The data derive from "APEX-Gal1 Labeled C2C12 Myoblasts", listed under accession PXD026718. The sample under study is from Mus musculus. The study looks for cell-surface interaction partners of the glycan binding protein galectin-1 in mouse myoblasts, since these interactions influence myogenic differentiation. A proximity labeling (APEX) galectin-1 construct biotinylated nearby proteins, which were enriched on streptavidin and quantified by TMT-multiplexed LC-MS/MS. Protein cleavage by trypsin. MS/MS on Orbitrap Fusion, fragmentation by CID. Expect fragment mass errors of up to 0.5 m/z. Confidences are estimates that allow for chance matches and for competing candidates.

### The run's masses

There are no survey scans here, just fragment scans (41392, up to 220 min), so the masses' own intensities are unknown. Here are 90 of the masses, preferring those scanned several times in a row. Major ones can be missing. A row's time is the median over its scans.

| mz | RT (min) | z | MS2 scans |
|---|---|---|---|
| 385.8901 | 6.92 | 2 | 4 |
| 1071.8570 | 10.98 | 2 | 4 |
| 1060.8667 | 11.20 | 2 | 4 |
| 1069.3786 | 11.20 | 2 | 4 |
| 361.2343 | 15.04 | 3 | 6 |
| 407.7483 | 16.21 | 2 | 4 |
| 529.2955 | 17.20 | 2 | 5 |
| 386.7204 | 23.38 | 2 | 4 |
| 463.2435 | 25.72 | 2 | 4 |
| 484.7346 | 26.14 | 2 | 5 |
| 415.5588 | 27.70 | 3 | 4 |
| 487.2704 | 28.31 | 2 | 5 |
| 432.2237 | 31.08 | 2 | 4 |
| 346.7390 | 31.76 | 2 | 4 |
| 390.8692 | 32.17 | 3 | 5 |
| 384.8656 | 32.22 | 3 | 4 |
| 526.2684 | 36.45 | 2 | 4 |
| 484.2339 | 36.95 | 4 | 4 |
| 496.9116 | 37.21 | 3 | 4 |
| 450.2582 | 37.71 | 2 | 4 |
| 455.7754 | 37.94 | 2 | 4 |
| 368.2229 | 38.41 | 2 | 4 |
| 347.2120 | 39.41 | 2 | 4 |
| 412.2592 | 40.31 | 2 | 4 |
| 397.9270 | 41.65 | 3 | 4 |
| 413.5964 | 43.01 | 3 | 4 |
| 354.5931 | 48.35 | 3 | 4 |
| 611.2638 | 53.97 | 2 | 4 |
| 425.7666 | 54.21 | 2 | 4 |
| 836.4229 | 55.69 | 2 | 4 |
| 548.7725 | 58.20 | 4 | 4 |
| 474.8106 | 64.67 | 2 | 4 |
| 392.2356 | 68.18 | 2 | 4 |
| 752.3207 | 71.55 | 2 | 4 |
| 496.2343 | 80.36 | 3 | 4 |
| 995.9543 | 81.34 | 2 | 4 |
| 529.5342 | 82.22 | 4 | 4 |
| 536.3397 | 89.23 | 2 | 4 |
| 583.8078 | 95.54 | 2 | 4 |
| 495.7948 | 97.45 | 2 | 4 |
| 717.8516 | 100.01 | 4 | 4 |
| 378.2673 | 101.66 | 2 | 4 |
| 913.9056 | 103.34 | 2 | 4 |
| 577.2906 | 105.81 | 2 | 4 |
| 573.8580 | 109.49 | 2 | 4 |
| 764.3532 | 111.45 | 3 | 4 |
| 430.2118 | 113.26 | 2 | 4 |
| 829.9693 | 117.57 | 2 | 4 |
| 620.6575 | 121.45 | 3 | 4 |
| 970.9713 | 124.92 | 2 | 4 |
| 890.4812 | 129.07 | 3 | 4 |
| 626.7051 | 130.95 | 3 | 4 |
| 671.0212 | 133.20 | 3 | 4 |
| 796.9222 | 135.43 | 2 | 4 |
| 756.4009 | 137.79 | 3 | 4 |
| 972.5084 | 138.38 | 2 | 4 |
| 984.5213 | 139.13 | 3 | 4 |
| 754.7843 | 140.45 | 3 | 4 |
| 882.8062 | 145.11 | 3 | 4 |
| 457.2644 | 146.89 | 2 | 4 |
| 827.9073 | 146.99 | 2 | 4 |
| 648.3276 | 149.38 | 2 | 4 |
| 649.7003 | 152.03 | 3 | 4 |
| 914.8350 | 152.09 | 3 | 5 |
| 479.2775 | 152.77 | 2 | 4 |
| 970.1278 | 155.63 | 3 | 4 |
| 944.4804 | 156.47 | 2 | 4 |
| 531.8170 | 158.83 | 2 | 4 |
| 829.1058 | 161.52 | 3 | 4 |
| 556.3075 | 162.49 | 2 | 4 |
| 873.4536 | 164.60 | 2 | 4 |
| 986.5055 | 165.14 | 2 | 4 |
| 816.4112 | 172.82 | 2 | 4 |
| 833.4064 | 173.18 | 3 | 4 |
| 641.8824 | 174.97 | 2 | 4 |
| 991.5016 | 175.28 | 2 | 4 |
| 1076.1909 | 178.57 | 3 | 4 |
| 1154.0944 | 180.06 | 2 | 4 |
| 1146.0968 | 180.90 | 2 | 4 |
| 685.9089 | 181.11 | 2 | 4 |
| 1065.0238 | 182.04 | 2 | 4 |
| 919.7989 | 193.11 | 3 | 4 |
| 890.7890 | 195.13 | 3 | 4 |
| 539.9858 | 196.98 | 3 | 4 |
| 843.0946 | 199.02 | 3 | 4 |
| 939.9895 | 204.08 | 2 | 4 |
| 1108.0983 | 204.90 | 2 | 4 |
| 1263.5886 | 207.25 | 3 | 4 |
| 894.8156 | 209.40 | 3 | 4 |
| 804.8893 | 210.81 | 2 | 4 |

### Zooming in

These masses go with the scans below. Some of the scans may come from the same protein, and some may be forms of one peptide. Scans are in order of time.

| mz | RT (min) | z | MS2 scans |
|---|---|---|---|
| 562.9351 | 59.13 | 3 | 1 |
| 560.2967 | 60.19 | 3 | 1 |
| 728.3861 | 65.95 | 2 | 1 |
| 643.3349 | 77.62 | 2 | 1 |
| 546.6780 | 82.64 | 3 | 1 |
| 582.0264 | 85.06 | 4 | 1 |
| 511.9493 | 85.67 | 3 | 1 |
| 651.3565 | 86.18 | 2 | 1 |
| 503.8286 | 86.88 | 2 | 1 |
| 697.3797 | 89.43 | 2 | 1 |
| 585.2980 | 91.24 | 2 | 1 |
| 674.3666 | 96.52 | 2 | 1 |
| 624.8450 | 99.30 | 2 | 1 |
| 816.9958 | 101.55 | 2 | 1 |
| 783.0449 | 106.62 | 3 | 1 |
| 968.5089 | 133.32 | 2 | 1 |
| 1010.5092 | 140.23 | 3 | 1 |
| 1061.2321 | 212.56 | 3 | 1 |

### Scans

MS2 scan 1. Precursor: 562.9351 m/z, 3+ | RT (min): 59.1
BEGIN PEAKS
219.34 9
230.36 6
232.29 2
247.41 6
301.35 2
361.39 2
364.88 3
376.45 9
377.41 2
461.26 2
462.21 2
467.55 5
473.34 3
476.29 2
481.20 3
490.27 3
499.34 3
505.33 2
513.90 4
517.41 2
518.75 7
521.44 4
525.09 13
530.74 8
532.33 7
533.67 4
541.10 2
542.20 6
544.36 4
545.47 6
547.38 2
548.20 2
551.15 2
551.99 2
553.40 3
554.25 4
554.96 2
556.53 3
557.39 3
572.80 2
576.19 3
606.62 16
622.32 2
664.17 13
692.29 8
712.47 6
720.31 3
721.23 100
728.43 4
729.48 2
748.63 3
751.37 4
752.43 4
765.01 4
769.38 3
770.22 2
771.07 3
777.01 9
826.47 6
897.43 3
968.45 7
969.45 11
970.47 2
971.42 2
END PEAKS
Peak labels: 461.26 is y4; 576.19 is y5 +D; 525.09 is y7++ +DK[+229.1629]; 606.62 is y8++ +Y; 664.17 is y9++ +D; 721.23 is y10++ +N; 476.29 is b4; 728.43 is b10++; 219.34 is a2
Proposed sequence: FVNDYDK[+229.1629]DNDGR
Estimated confidence: 0.99
Source protein: Reticulocalbin-2 (Rcn2, Q8BP92)

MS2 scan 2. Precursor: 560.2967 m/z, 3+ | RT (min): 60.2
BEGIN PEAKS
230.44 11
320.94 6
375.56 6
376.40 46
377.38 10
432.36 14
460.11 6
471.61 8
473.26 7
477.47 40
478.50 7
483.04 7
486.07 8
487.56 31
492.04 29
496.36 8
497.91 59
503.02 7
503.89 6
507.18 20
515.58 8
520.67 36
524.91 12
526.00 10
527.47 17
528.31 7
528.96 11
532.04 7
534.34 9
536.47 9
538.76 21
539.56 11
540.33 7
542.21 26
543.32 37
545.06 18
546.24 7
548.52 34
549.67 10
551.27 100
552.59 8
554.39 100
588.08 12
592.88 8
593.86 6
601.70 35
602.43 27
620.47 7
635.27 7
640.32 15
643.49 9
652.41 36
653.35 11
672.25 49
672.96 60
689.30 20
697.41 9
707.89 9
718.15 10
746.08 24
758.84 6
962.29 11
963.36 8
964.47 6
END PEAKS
Peak labels: 376.40 is y1 +K[+229.1629]; 477.47 is y2 +T; 640.32 is y3 +Y; 320.94 is y3++; 697.41 is y4 +G; 492.04 is b9++; 520.67 is b10++ +G; 601.70 is b11++ +Y; 652.41 is b12++ +T; 483.04 is b9-H2O++; 592.88 is b11-H2O++; 643.49 is b12-H2O++; 554.39 is parent-H2O+++; 377.38 is y1 isotope; 478.50 is y2 isotope
Proposed sequence: AQQHYPVSAGYTK[+229.1629]
Estimated confidence: 0.30
Source protein: Lipoprotein lipase (Lpl, P11152), if the peptide is right

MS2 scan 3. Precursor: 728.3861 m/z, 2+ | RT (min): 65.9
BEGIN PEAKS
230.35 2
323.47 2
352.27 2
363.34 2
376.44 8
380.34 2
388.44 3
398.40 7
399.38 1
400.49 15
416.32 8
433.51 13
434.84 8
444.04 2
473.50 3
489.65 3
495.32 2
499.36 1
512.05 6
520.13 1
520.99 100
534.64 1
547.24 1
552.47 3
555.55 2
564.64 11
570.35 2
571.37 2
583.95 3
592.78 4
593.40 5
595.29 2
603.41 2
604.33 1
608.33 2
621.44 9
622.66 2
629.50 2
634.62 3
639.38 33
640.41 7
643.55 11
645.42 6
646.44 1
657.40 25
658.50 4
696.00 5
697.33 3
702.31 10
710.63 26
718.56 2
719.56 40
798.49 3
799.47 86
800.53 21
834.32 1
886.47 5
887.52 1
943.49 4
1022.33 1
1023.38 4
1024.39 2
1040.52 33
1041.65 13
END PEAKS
Peak labels: 376.44 is y1 +K[+229.1629]; 433.51 is y2 +G; 645.42 is y4 +PD; 702.31 is y5 +G; 799.47 is y6 +P; 886.47 is y7 +S; 943.49 is y8 +G; 1040.52 is y9 +P; 520.99 is y9++; 564.64 is y10++ +S; 643.55 is y12++ +TG; 570.35 is b7; 657.40 is b8 +S; 398.40 is b5-H2O; 552.47 is b7-H2O; 639.38 is b8-H2O; 719.56 is parent-H2O++; 399.38 is b5-H2O isotope; 640.41 is b8-H2O isotope; 646.44 is y4 isotope; 658.50 is b8 isotope; 800.53 is y6 isotope; 887.52 is y7 isotope; 1041.65 is y9 isotope
Proposed sequence: GLTGSPGSPGPDGK[+229.1629]
Estimated confidence: 0.99
Source protein: Collagen alpha-1(I) chain (Col1a1, P11087)

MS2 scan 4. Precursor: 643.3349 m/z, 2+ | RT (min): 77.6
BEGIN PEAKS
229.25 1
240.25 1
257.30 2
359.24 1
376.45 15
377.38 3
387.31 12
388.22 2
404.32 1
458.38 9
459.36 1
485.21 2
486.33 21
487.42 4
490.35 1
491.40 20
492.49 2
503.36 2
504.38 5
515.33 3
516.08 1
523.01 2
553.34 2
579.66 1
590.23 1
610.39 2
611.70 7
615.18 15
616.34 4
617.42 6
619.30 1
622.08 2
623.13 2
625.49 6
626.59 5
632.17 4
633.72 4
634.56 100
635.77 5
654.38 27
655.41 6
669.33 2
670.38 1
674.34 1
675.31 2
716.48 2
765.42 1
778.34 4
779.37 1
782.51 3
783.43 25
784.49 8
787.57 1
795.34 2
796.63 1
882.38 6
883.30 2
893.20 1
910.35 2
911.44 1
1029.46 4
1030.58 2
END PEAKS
Peak labels: 376.45 is y1 +K[+229.1629]; 491.40 is y2 +D; 654.38 is y3 +Y; 783.43 is y4 +E; 1029.46 is y6 +FV; 515.33 is y6++; 632.17 is b5; 910.35 is b7 +YD; 387.31 is b3-NH3; 486.33 is b4-NH3; 615.18 is b5-NH3; 778.34 is b6-NH3; 634.56 is parent-H2O++; 377.38 is y1 isotope; 388.22 is b3-NH3 isotope; 487.42 is b4-NH3 isotope; 492.49 is y2 isotope; 616.34 is b5-NH3 isotope; 655.41 is y3 isotope; 779.37 is b6-NH3 isotope; 784.49 is y4 isotope; 911.44 is b7 isotope; 1030.58 is y6 isotope
Proposed sequence: QQFVEYDK[+229.1629]
Estimated confidence: 0.99
Source protein: Reticulocalbin-2 (Rcn2, Q8BP92)

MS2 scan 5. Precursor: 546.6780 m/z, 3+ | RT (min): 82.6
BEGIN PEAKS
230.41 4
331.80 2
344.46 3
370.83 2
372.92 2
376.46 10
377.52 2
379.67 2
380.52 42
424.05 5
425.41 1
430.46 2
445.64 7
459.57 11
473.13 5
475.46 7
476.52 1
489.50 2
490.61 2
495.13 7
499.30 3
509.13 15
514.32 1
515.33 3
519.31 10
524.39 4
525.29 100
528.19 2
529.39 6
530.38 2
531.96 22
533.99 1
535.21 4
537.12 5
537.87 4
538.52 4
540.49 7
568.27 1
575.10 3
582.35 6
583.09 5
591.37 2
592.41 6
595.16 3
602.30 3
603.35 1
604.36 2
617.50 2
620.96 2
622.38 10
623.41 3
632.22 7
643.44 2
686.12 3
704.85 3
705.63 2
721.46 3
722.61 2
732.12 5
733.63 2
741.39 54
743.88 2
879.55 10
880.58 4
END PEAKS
Peak labels: 376.46 is y1 +K[+229.1629]; 475.46 is y2 +V; 622.38 is y3 +F; 721.46 is y4 +V; 879.55 is y6 +SA; 380.52 is b3++ +[+229.1629]-GK[+229.1629]D; 424.05 is b4++ +S; 459.57 is b5++ +A; 509.13 is b6++ +V; 582.35 is b7++ +F; 741.39 is b3-H2O; 377.52 is y1 isotope; 476.52 is y2 isotope; 623.41 is y3 isotope; 880.58 is y6 isotope
Proposed sequence: [+229.1629]-GK[+229.1629]DSAVFVK[+229.1629]
Estimated confidence: 0.98
Source protein: Lipoprotein lipase (Lpl, P11152)

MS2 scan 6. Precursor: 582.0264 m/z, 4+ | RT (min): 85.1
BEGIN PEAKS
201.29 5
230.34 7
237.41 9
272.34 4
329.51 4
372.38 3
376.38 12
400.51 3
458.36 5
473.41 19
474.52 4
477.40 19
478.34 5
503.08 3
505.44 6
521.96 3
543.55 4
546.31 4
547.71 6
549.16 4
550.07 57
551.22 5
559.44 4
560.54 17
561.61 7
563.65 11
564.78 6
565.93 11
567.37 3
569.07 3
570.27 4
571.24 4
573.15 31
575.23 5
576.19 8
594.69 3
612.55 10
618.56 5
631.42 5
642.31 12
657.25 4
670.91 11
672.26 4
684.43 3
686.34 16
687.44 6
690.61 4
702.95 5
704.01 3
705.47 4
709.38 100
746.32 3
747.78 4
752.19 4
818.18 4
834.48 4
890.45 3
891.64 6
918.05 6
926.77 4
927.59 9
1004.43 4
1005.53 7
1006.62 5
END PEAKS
Peak labels: 376.38 is y1 +K[+229.1629]; 473.41 is y2 +P; 237.41 is y2++; 631.42 is y4 +SA; 1005.53 is y15++; 670.91 is y15+++; 709.38 is y16+++ +D; 612.55 is b16-H2O+++; 565.93 is b10-H2O++ or b14+++; 474.52 is y2 isotope
Proposed sequence: AEDSGEYHC[+57.0215]VYHFVSAPK[+229.1629]
Estimated confidence: 0.55
Source protein: Neuroplastin (Nptn, P97300), if the peptide is right

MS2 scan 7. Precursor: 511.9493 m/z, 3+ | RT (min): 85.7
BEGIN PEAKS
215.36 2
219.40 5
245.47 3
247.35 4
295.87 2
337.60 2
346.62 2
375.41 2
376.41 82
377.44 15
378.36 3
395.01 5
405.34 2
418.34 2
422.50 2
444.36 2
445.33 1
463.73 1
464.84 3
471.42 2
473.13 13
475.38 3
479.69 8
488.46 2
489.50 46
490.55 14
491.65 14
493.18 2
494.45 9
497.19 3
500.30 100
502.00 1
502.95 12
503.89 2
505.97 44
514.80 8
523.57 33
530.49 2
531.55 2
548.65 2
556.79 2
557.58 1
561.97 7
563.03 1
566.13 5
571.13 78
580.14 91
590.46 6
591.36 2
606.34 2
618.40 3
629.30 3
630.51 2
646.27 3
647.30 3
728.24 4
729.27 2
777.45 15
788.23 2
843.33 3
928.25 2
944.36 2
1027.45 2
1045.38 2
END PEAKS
Peak labels: 376.41 is y1 +K[+229.1629]; 489.50 is y2 +L; 245.47 is y2++; 590.46 is y3 +T; 295.87 is y3++; 500.30 is b4; 629.30 is b5 +E; 728.24 is b6 +V; 843.33 is b7 +D; 473.13 is b8++ +T; 523.57 is b9++ +T; 580.14 is b10++ +L; 505.97 is parent-H2O+++; 377.44 is y1 isotope; 490.55 is y2 isotope; 591.36 is y3 isotope; 729.27 is b6 isotope
Proposed sequence: DRDLEVDTTLK[+229.1629]
Estimated confidence: 0.99
Source protein: Collagen alpha-1(I) chain (Col1a1, P11087)

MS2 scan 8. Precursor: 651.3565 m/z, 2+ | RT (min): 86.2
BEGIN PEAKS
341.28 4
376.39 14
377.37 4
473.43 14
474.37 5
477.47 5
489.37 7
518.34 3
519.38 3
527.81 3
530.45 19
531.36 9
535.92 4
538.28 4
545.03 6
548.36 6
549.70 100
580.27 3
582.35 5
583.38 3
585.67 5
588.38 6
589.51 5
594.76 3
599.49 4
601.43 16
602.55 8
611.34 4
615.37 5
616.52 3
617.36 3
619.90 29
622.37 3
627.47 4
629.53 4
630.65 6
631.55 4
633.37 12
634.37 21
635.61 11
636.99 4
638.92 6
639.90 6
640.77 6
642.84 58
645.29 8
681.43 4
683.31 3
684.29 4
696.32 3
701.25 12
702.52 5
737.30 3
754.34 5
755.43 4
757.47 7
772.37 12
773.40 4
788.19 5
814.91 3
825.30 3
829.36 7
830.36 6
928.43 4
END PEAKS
Peak labels: 376.39 is y1 +K[+229.1629]; 473.43 is y2 +P; 530.45 is y3 +G; 601.43 is y4 +A; 757.47 is y6 +GV; 549.70 is y10++; 701.25 is b8; 772.37 is b9 +A; 829.36 is b10 +G; 341.28 is b4-H2O; 754.34 is b9-H2O; 642.84 is parent-H2O++; 377.37 is y1 isotope; 474.37 is y2 isotope; 531.36 is y3 isotope; 602.55 is y4 isotope; 773.40 is b9 isotope
Proposed sequence: GFPGADGVAGPK[+229.1629]
Estimated confidence: 0.99
Source protein: Collagen alpha-1(I) chain (Col1a1, P11087)

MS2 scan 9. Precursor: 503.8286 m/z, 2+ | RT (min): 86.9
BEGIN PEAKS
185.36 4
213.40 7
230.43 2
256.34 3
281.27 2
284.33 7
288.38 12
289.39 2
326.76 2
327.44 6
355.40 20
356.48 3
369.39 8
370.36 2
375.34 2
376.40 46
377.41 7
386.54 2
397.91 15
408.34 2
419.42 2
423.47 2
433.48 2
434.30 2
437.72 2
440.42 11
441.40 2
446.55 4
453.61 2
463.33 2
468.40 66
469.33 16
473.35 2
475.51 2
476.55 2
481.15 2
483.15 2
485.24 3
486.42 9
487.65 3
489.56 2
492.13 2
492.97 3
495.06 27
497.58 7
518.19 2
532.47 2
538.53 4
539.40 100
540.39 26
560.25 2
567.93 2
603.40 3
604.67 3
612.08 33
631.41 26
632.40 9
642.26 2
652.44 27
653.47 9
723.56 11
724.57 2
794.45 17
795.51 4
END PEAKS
Peak labels: 376.40 is y1 +K[+229.1629]; 539.40 is y2 +Y; 652.44 is y3 +L; 723.56 is y4 +A; 794.45 is y5 +A; 397.91 is y5++; 284.33 is b3 +LVA; 355.40 is b4 +A; 468.40 is b5 +L; 631.41 is b6 +Y; 185.36 is a2; 256.34 is a3; 440.42 is a5; 495.06 is parent-H2O++; 356.48 is b4 isotope; 377.41 is y1 isotope; 469.33 is b5 isotope; 540.39 is y2 isotope; 632.40 is b6 isotope; 653.47 is y3 isotope; 724.57 is y4 isotope; 795.51 is y5 isotope
Proposed sequence: LVAALYK[+229.1629]
Estimated confidence: 0.95
Source protein: Lipoprotein lipase (Lpl, P11152) (or a close relative)

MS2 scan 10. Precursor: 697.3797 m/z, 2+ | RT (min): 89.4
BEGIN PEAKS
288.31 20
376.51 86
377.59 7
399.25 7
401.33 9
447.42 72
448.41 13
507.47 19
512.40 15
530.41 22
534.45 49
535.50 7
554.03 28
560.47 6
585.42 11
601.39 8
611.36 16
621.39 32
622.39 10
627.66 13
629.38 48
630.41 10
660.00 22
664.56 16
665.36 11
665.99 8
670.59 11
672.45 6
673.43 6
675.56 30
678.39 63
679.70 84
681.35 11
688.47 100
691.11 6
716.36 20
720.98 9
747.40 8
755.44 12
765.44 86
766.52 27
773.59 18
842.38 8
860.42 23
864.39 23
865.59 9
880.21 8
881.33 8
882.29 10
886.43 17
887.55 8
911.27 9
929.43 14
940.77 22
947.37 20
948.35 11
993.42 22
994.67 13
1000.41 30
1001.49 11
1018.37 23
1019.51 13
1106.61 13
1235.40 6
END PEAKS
Peak labels: 376.51 is y1 +K[+229.1629]; 447.42 is y2 +A; 534.45 is y3 +S; 621.39 is y4 +S; 678.39 is y5 +G; 765.44 is y6 +S; 864.39 is y7 +V; 993.42 is y8 +E; 1106.61 is y9 +I; 554.03 is y9++; 288.31 is b2 +TW; 401.33 is b3 +I; 530.41 is b4 +E; 629.38 is b5 +V; 716.36 is b6 +S; 773.59 is b7 +G; 860.42 is b8 +S; 947.37 is b9 +S; 1018.37 is b10 +A; 747.40 is y6-H2O; 512.40 is b4-H2O; 611.36 is b5-H2O; 755.44 is b7-H2O; 842.38 is b8-H2O; 929.43 is b9-H2O; 1000.41 is b10-H2O; 688.47 is parent-H2O++; 377.59 is y1 isotope; 448.41 is y2 isotope; 535.50 is y3 isotope; 622.39 is y4 isotope; 630.41 is b5 isotope; 766.52 is y6 isotope; 865.59 is y7 isotope; 948.35 is b9 isotope; 1001.49 is b10-H2O isotope; 1019.51 is b10 isotope
Proposed sequence: TWIEVSGSSAK[+229.1629]
Estimated confidence: 0.99
Source protein: Protein transport protein Sec61 subunit alpha isoform 1 (Sec61a1, P61620) (or a close relative)

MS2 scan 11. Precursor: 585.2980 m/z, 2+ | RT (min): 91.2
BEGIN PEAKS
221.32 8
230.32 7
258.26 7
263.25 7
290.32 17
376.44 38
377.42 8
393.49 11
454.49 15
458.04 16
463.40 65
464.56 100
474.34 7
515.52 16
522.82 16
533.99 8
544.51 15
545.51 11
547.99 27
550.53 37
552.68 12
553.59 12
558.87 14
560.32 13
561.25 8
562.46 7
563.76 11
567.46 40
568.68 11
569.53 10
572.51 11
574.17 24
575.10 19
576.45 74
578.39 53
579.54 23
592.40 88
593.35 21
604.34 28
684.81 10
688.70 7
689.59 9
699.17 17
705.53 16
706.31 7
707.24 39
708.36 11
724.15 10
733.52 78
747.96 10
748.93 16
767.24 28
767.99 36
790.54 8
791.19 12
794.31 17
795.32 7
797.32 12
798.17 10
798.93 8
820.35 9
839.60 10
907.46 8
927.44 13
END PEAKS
Peak labels: 376.44 is y1 +K[+229.1629]; 463.40 is y2 +S; 592.40 is y3 +E; 705.53 is y4 +I; 820.35 is y5 +D; 907.46 is y6 +S; 454.49 is y6++; 263.25 is b2 +DF; 578.39 is b5 +SDI; 707.24 is b6 +E; 794.31 is b7 +S; 560.32 is b5-H2O; 576.45 is parent-H2O++; 377.42 is y1 isotope; 579.54 is b5 isotope; 593.35 is y3 isotope; 708.36 is b6 isotope; 795.32 is b7 isotope
Proposed sequence: DFSDIESK[+229.1629]
Estimated confidence: 0.99
Source protein: Lipoprotein lipase (Lpl, P11152)

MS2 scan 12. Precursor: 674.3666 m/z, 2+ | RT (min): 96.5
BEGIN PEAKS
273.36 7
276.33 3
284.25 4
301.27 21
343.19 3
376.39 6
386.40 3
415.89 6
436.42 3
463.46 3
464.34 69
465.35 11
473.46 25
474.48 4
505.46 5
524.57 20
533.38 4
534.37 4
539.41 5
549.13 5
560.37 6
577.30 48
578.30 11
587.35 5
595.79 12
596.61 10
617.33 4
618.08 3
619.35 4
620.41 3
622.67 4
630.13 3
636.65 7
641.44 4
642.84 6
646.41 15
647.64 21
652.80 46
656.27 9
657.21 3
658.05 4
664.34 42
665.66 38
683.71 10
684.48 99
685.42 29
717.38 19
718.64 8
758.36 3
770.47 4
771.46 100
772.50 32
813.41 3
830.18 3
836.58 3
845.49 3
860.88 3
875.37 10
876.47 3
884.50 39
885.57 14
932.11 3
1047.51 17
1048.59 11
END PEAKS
Peak labels: 376.39 is y1 +K[+229.1629]; 473.46 is y2 +P; 587.35 is y3 +N; 684.48 is y4 +P; 771.46 is y5 +S; 386.40 is y5++; 884.50 is y6 +I; 1047.51 is y7 +Y; 524.57 is y7++; 301.27 is b2 +NW; 464.34 is b3 +Y; 577.30 is b4 +I; 664.34 is b5 +S; 875.37 is b7 +PN; 284.25 is b2-NH3; 560.37 is b4-NH3; 646.41 is b5-H2O; 665.66 is parent-H2O++; 465.35 is b3 isotope; 474.48 is y2 isotope; 578.30 is b4 isotope; 685.42 is y4 isotope; 772.50 is y5 isotope; 876.47 is b7 isotope; 885.57 is y6 isotope; 1048.59 is y7 isotope
Proposed sequence: NWYISPNPK[+229.1629]
Estimated confidence: 0.99
Source protein: Collagen alpha-1(I) chain (Col1a1, P11087)

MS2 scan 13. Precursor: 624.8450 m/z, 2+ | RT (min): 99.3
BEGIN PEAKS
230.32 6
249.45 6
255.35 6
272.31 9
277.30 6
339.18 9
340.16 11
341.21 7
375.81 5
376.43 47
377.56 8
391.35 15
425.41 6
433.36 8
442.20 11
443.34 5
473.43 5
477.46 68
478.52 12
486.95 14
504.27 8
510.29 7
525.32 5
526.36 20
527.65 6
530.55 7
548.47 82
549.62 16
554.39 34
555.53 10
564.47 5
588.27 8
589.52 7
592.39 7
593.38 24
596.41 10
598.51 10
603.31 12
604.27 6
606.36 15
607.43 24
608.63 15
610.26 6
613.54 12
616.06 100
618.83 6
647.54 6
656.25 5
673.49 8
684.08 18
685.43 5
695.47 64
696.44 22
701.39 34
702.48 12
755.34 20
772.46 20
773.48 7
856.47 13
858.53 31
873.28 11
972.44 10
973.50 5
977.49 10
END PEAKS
Peak labels: 376.43 is y1 +K[+229.1629]; 477.46 is y2 +T; 548.47 is y3 +A; 695.47 is y4 +F; 858.53 is y5 +Y; 486.95 is y6++ +N; 277.30 is b2 +YL; 391.35 is b3 +N; 554.39 is b4 +Y; 701.39 is b5 +F; 772.46 is b6 +A; 755.34 is b6-NH3; 856.47 is b7-NH3; 526.36 is a4; 673.49 is a5; 616.06 is parent-H2O++; 377.56 is y1 isotope; 478.52 is y2 isotope; 549.62 is y3 isotope; 555.53 is b4 isotope; 696.44 is y4 isotope; 702.48 is b5 isotope; 773.48 is b6 isotope
Proposed sequence: YLNYFATK[+229.1629]
Estimated confidence: 0.99
Source protein: Netrin receptor UNC5B (Unc5b, Q8K1S3) (or a close relative)

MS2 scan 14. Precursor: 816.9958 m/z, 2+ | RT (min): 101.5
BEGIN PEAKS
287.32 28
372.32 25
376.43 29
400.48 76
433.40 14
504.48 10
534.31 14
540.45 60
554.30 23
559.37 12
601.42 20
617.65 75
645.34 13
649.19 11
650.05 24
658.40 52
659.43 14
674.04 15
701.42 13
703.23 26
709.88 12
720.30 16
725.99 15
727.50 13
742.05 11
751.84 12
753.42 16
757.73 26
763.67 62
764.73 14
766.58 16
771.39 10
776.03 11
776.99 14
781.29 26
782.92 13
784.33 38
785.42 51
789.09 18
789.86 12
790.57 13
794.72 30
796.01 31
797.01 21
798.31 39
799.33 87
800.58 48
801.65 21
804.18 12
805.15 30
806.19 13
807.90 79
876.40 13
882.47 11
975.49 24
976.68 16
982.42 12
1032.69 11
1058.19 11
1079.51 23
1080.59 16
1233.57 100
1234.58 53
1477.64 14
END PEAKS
Peak labels: 376.43 is y1 +K[+229.1629]; 433.40 is y2 +G; 504.48 is y3 +A; 601.42 is y4 +P; 658.40 is y5 +G; 982.42 is y9; 1079.51 is y10 +P; 540.45 is y10++; 1233.57 is y12 +PG; 617.65 is y12++; 674.04 is y13++ +L; 287.32 is b1 +[+229.1629]-G; 400.48 is b2 +L; 554.30 is b4 +PG; 876.40 is b8; 975.49 is b9 +V; 1032.69 is b10 +G; 372.32 is a2; 720.30 is a6; 807.90 is parent-H2O++; 659.43 is y5 isotope; 976.68 is b9 isotope; 1080.59 is y10 isotope; 1234.58 is y12 isotope
Proposed sequence: [+229.1629]-GLPGPPGAVGPAGK[+229.1629]
Estimated confidence: 0.99
Source protein: Collagen alpha-1(I) chain (Col1a1, P11087)

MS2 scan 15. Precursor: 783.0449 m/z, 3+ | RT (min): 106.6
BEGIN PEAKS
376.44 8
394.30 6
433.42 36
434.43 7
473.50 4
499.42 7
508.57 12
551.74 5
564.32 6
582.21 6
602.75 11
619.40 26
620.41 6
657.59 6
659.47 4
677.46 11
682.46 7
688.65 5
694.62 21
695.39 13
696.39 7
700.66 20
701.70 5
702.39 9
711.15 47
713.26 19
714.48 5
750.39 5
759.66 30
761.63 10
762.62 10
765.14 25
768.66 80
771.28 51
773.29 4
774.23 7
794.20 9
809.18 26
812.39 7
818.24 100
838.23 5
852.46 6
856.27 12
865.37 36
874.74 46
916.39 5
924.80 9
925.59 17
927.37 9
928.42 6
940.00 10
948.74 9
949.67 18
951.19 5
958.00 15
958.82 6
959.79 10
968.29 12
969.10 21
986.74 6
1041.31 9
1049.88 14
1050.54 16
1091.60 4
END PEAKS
Peak labels: 376.44 is y1 +K[+229.1629]; 433.42 is y2 +G; 619.40 is y3 +W; 508.57 is y7++; 602.75 is y9++ +TS; 682.46 is y10++ +C[+57.0215]; 711.15 is y11++ +G; 768.66 is y12++ +D; 818.24 is y13++ +V; 874.74 is y14++ +L; 924.80 is y15++ +T; 1049.88 is y17++ +YS; 700.66 is y17+++; 713.26 is b6; 812.39 is b7 +V; 927.37 is b8 +D; 865.37 is b16++; 958.00 is b17++ +W; 986.74 is b18++ +G; 582.21 is b5-H2O; 434.43 is y2 isotope; 620.41 is y3 isotope; 928.42 is b8 isotope
Proposed sequence: FTYSTLVDGC[+57.0215]TSHTGTWGK[+229.1629]
Estimated confidence: 0.99
Source protein: Collagen alpha-1(I) chain (Col1a1, P11087)

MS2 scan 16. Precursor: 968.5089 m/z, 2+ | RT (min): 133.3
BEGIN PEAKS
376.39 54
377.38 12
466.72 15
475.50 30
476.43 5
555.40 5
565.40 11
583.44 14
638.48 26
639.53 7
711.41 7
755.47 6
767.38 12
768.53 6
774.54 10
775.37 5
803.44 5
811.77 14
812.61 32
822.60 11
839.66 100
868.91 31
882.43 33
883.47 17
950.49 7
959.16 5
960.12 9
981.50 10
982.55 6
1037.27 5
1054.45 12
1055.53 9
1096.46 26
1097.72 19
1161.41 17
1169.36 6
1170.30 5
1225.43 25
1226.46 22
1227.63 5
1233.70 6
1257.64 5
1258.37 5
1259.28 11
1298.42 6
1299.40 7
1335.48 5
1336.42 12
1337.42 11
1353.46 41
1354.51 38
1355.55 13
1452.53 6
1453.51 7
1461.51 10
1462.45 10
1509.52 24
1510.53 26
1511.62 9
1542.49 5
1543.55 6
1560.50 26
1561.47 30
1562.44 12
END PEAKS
Peak labels: 376.39 is y1 +K[+229.1629]; 475.50 is y2 +V; 638.48 is y3 +Y; 767.38 is y4 +E; 882.43 is y5 +D; 981.50 is y6 +V; 1096.46 is y7 +D; 1225.43 is y8 +E; 1353.46 is y9 +Q; 1452.53 is y10 +V; 1509.52 is y11 +G; 755.47 is y11++; 811.77 is y12++ +L; 868.91 is y13++ +L; 583.44 is b6; 711.41 is b7 +Q; 1054.45 is b10 +EDV; 1169.36 is b11 +D; 1298.42 is b12 +E; 1461.51 is b13 +Y; 1560.50 is b14 +V; 1335.48 is y9-H2O; 565.40 is b6-H2O; 1037.27 is b10-NH3; 1542.49 is b14-H2O; 1543.55 is b14-NH3; 555.40 is a6; 377.38 is y1 isotope; 476.43 is y2 isotope; 639.53 is y3 isotope; 768.53 is y4 isotope; 883.47 is y5 isotope; 982.55 is y6 isotope; 1055.53 is b10 isotope; 1170.30 is b11 isotope; 1226.46 is y8 isotope; 1354.51 is y9 isotope; 1453.51 is y10 isotope; 1462.45 is b13 isotope; 1510.53 is y11 isotope; 1561.47 is b14 isotope
Proposed sequence: EALLGVQEDVDEYVK[+229.1629]
Estimated confidence: 0.99
Source protein: Reticulocalbin-2 (Rcn2, Q8BP92)

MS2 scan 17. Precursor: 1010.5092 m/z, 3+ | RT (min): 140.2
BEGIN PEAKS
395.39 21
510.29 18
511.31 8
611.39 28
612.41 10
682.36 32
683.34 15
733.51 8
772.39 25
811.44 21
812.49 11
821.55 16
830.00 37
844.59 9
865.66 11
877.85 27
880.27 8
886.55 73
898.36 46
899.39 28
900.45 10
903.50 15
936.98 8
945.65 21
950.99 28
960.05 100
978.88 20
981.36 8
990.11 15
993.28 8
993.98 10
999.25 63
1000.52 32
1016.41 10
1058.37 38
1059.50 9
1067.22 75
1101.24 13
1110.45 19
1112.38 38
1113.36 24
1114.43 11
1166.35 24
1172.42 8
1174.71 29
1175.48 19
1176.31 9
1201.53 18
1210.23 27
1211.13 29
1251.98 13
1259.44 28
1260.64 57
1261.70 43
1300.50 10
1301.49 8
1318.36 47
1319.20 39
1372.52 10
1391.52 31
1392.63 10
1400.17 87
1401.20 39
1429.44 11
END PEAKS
Peak labels: 510.29 is y4; 611.39 is y5 +T; 682.36 is y6 +A; 811.44 is y7 +E; 898.36 is y8 +S; 999.25 is y9 +T; 1112.38 is y10 +L; 1259.44 is y11 +F; 1372.52 is y12 +L; 865.66 is y15++ +NQD; 1172.42 is y20++; 1058.37 is b7; 1300.50 is b9 +LE; 1016.41 is b15++; 1110.45 is b17++ +TS; 1174.71 is b18++ +E; 1210.23 is b19++ +A; 1260.64 is b20++ +T; 1318.36 is b21++ +D; 1400.17 is b22++ +Y; 880.27 is y8-H2O; 981.36 is y9-H2O; 511.31 is y4 isotope; 612.41 is y5 isotope; 683.34 is y6 isotope; 812.49 is y7 isotope; 899.39 is y8 isotope; 1059.50 is b7 isotope; 1113.36 is y10 isotope; 1301.49 is b9 isotope
Proposed sequence: K[+229.1629]LSEEEILENQDLFLTSEATDYGR
Estimated confidence: 0.98
Source protein: Reticulocalbin-2 (Rcn2, Q8BP92)

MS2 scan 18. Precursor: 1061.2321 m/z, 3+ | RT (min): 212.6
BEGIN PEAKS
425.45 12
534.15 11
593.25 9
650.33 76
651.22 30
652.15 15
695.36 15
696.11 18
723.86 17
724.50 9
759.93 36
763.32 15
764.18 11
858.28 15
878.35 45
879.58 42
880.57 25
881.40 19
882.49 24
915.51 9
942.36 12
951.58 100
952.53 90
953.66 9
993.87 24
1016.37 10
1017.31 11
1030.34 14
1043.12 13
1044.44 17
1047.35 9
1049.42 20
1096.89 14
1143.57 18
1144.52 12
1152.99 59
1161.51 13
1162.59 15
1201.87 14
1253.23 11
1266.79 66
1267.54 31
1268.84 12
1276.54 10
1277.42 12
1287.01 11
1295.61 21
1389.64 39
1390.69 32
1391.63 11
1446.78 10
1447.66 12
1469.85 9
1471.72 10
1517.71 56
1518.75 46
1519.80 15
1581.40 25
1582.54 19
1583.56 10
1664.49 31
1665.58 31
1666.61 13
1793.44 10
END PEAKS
Peak labels: 593.25 is y5; 650.33 is y6 +G; 763.32 is y7 +I; 878.35 is y8 +D; 1664.49 is y15; 951.58 is b7; 1161.51 is b9 +PL; 1276.54 is b10 +D; 1389.64 is b11 +I; 1446.78 is b12 +G; 1517.71 is b13 +A; 993.87 is b17++; 1152.99 is b20++ +FGL; 1266.79 is b22++ +DI; 1295.61 is b23++ +G; 1143.57 is b20-H2O++ or b9-H2O; 651.22 is y6 isotope; 1390.69 is b11 isotope; 1518.75 is b13 isotope; 1665.58 is y15 isotope
Proposed sequence: [+229.1629]-LPIIDVAPLDIGAPDQEFGLDIGPAC[+57.0215]FV
Estimated confidence: 0.90
Source protein: Collagen alpha-1(I) chain (Col1a1, P11087)

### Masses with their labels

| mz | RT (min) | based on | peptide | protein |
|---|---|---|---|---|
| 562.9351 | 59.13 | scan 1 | FVNDYDK[+229.1629]DNDGR | Rcn2 |
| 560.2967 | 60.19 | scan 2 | AQQHYPVSAGYTK[+229.1629] (only a guess) | Lpl, if the peptide is right |
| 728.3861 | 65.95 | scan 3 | GLTGSPGSPGPDGK[+229.1629] | Col1a1 |
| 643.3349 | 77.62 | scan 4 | QQFVEYDK[+229.1629] | Rcn2 |
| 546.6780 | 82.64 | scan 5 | [+229.1629]-GK[+229.1629]DSAVFVK[+229.1629] | Lpl |
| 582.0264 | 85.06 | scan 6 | AEDSGEYHC[+57.0215]VYHFVSAPK[+229.1629] (uncertain) | Nptn, if the peptide is right |
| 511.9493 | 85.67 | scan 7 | DRDLEVDTTLK[+229.1629] | Col1a1 |
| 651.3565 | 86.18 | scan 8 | GFPGADGVAGPK[+229.1629] | Col1a1 |
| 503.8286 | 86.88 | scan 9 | LVAALYK[+229.1629] | Lpl (or a close relative) |
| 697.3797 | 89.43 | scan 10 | TWIEVSGSSAK[+229.1629] | Sec61a1 (or a close relative) |
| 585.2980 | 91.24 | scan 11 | DFSDIESK[+229.1629] | Lpl |
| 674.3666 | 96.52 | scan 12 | NWYISPNPK[+229.1629] | Col1a1 |
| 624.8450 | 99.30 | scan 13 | YLNYFATK[+229.1629] | Unc5b (or a close relative) |
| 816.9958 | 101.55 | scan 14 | [+229.1629]-GLPGPPGAVGPAGK[+229.1629] | Col1a1 |
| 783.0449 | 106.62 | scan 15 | FTYSTLVDGC[+57.0215]TSHTGTWGK[+229.1629] | Col1a1 |
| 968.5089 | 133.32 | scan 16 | EALLGVQEDVDEYVK[+229.1629] | Rcn2 |
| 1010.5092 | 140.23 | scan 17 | K[+229.1629]LSEEEILENQDLFLTSEATDYGR | Rcn2 |
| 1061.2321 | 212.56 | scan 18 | [+229.1629]-LPIIDVAPLDIGAPDQEFGLDIGPAC[+57.0215]FV | Col1a1 |

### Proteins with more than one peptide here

- Scans 1, 4, 16 and 17: 4 peptides of Reticulocalbin-2 (Rcn2, Q8BP92). These scans cover residues 45-59, 107-114, 238-249 and 285-308 of its 320 residues.
- Scans 3, 7, 8, 12, 14, 15 and 18: 7 peptides of Collagen alpha-1(I) chain (Col1a1, P11087). These scans cover residues 483-494, 528-541, 588-601, 1215-1225, 1300-1308, 1395-1413 and 1426-1453 of its 1453 residues.
- Scans 5, 9 and 11: 3 peptides of Lipoprotein lipase (Lpl, P11152). These scans cover residues 33-40, 95-101 and 456-464 of its 474 residues. 1 of the peptides could also come from a close relative. Scan 2 may belong here too.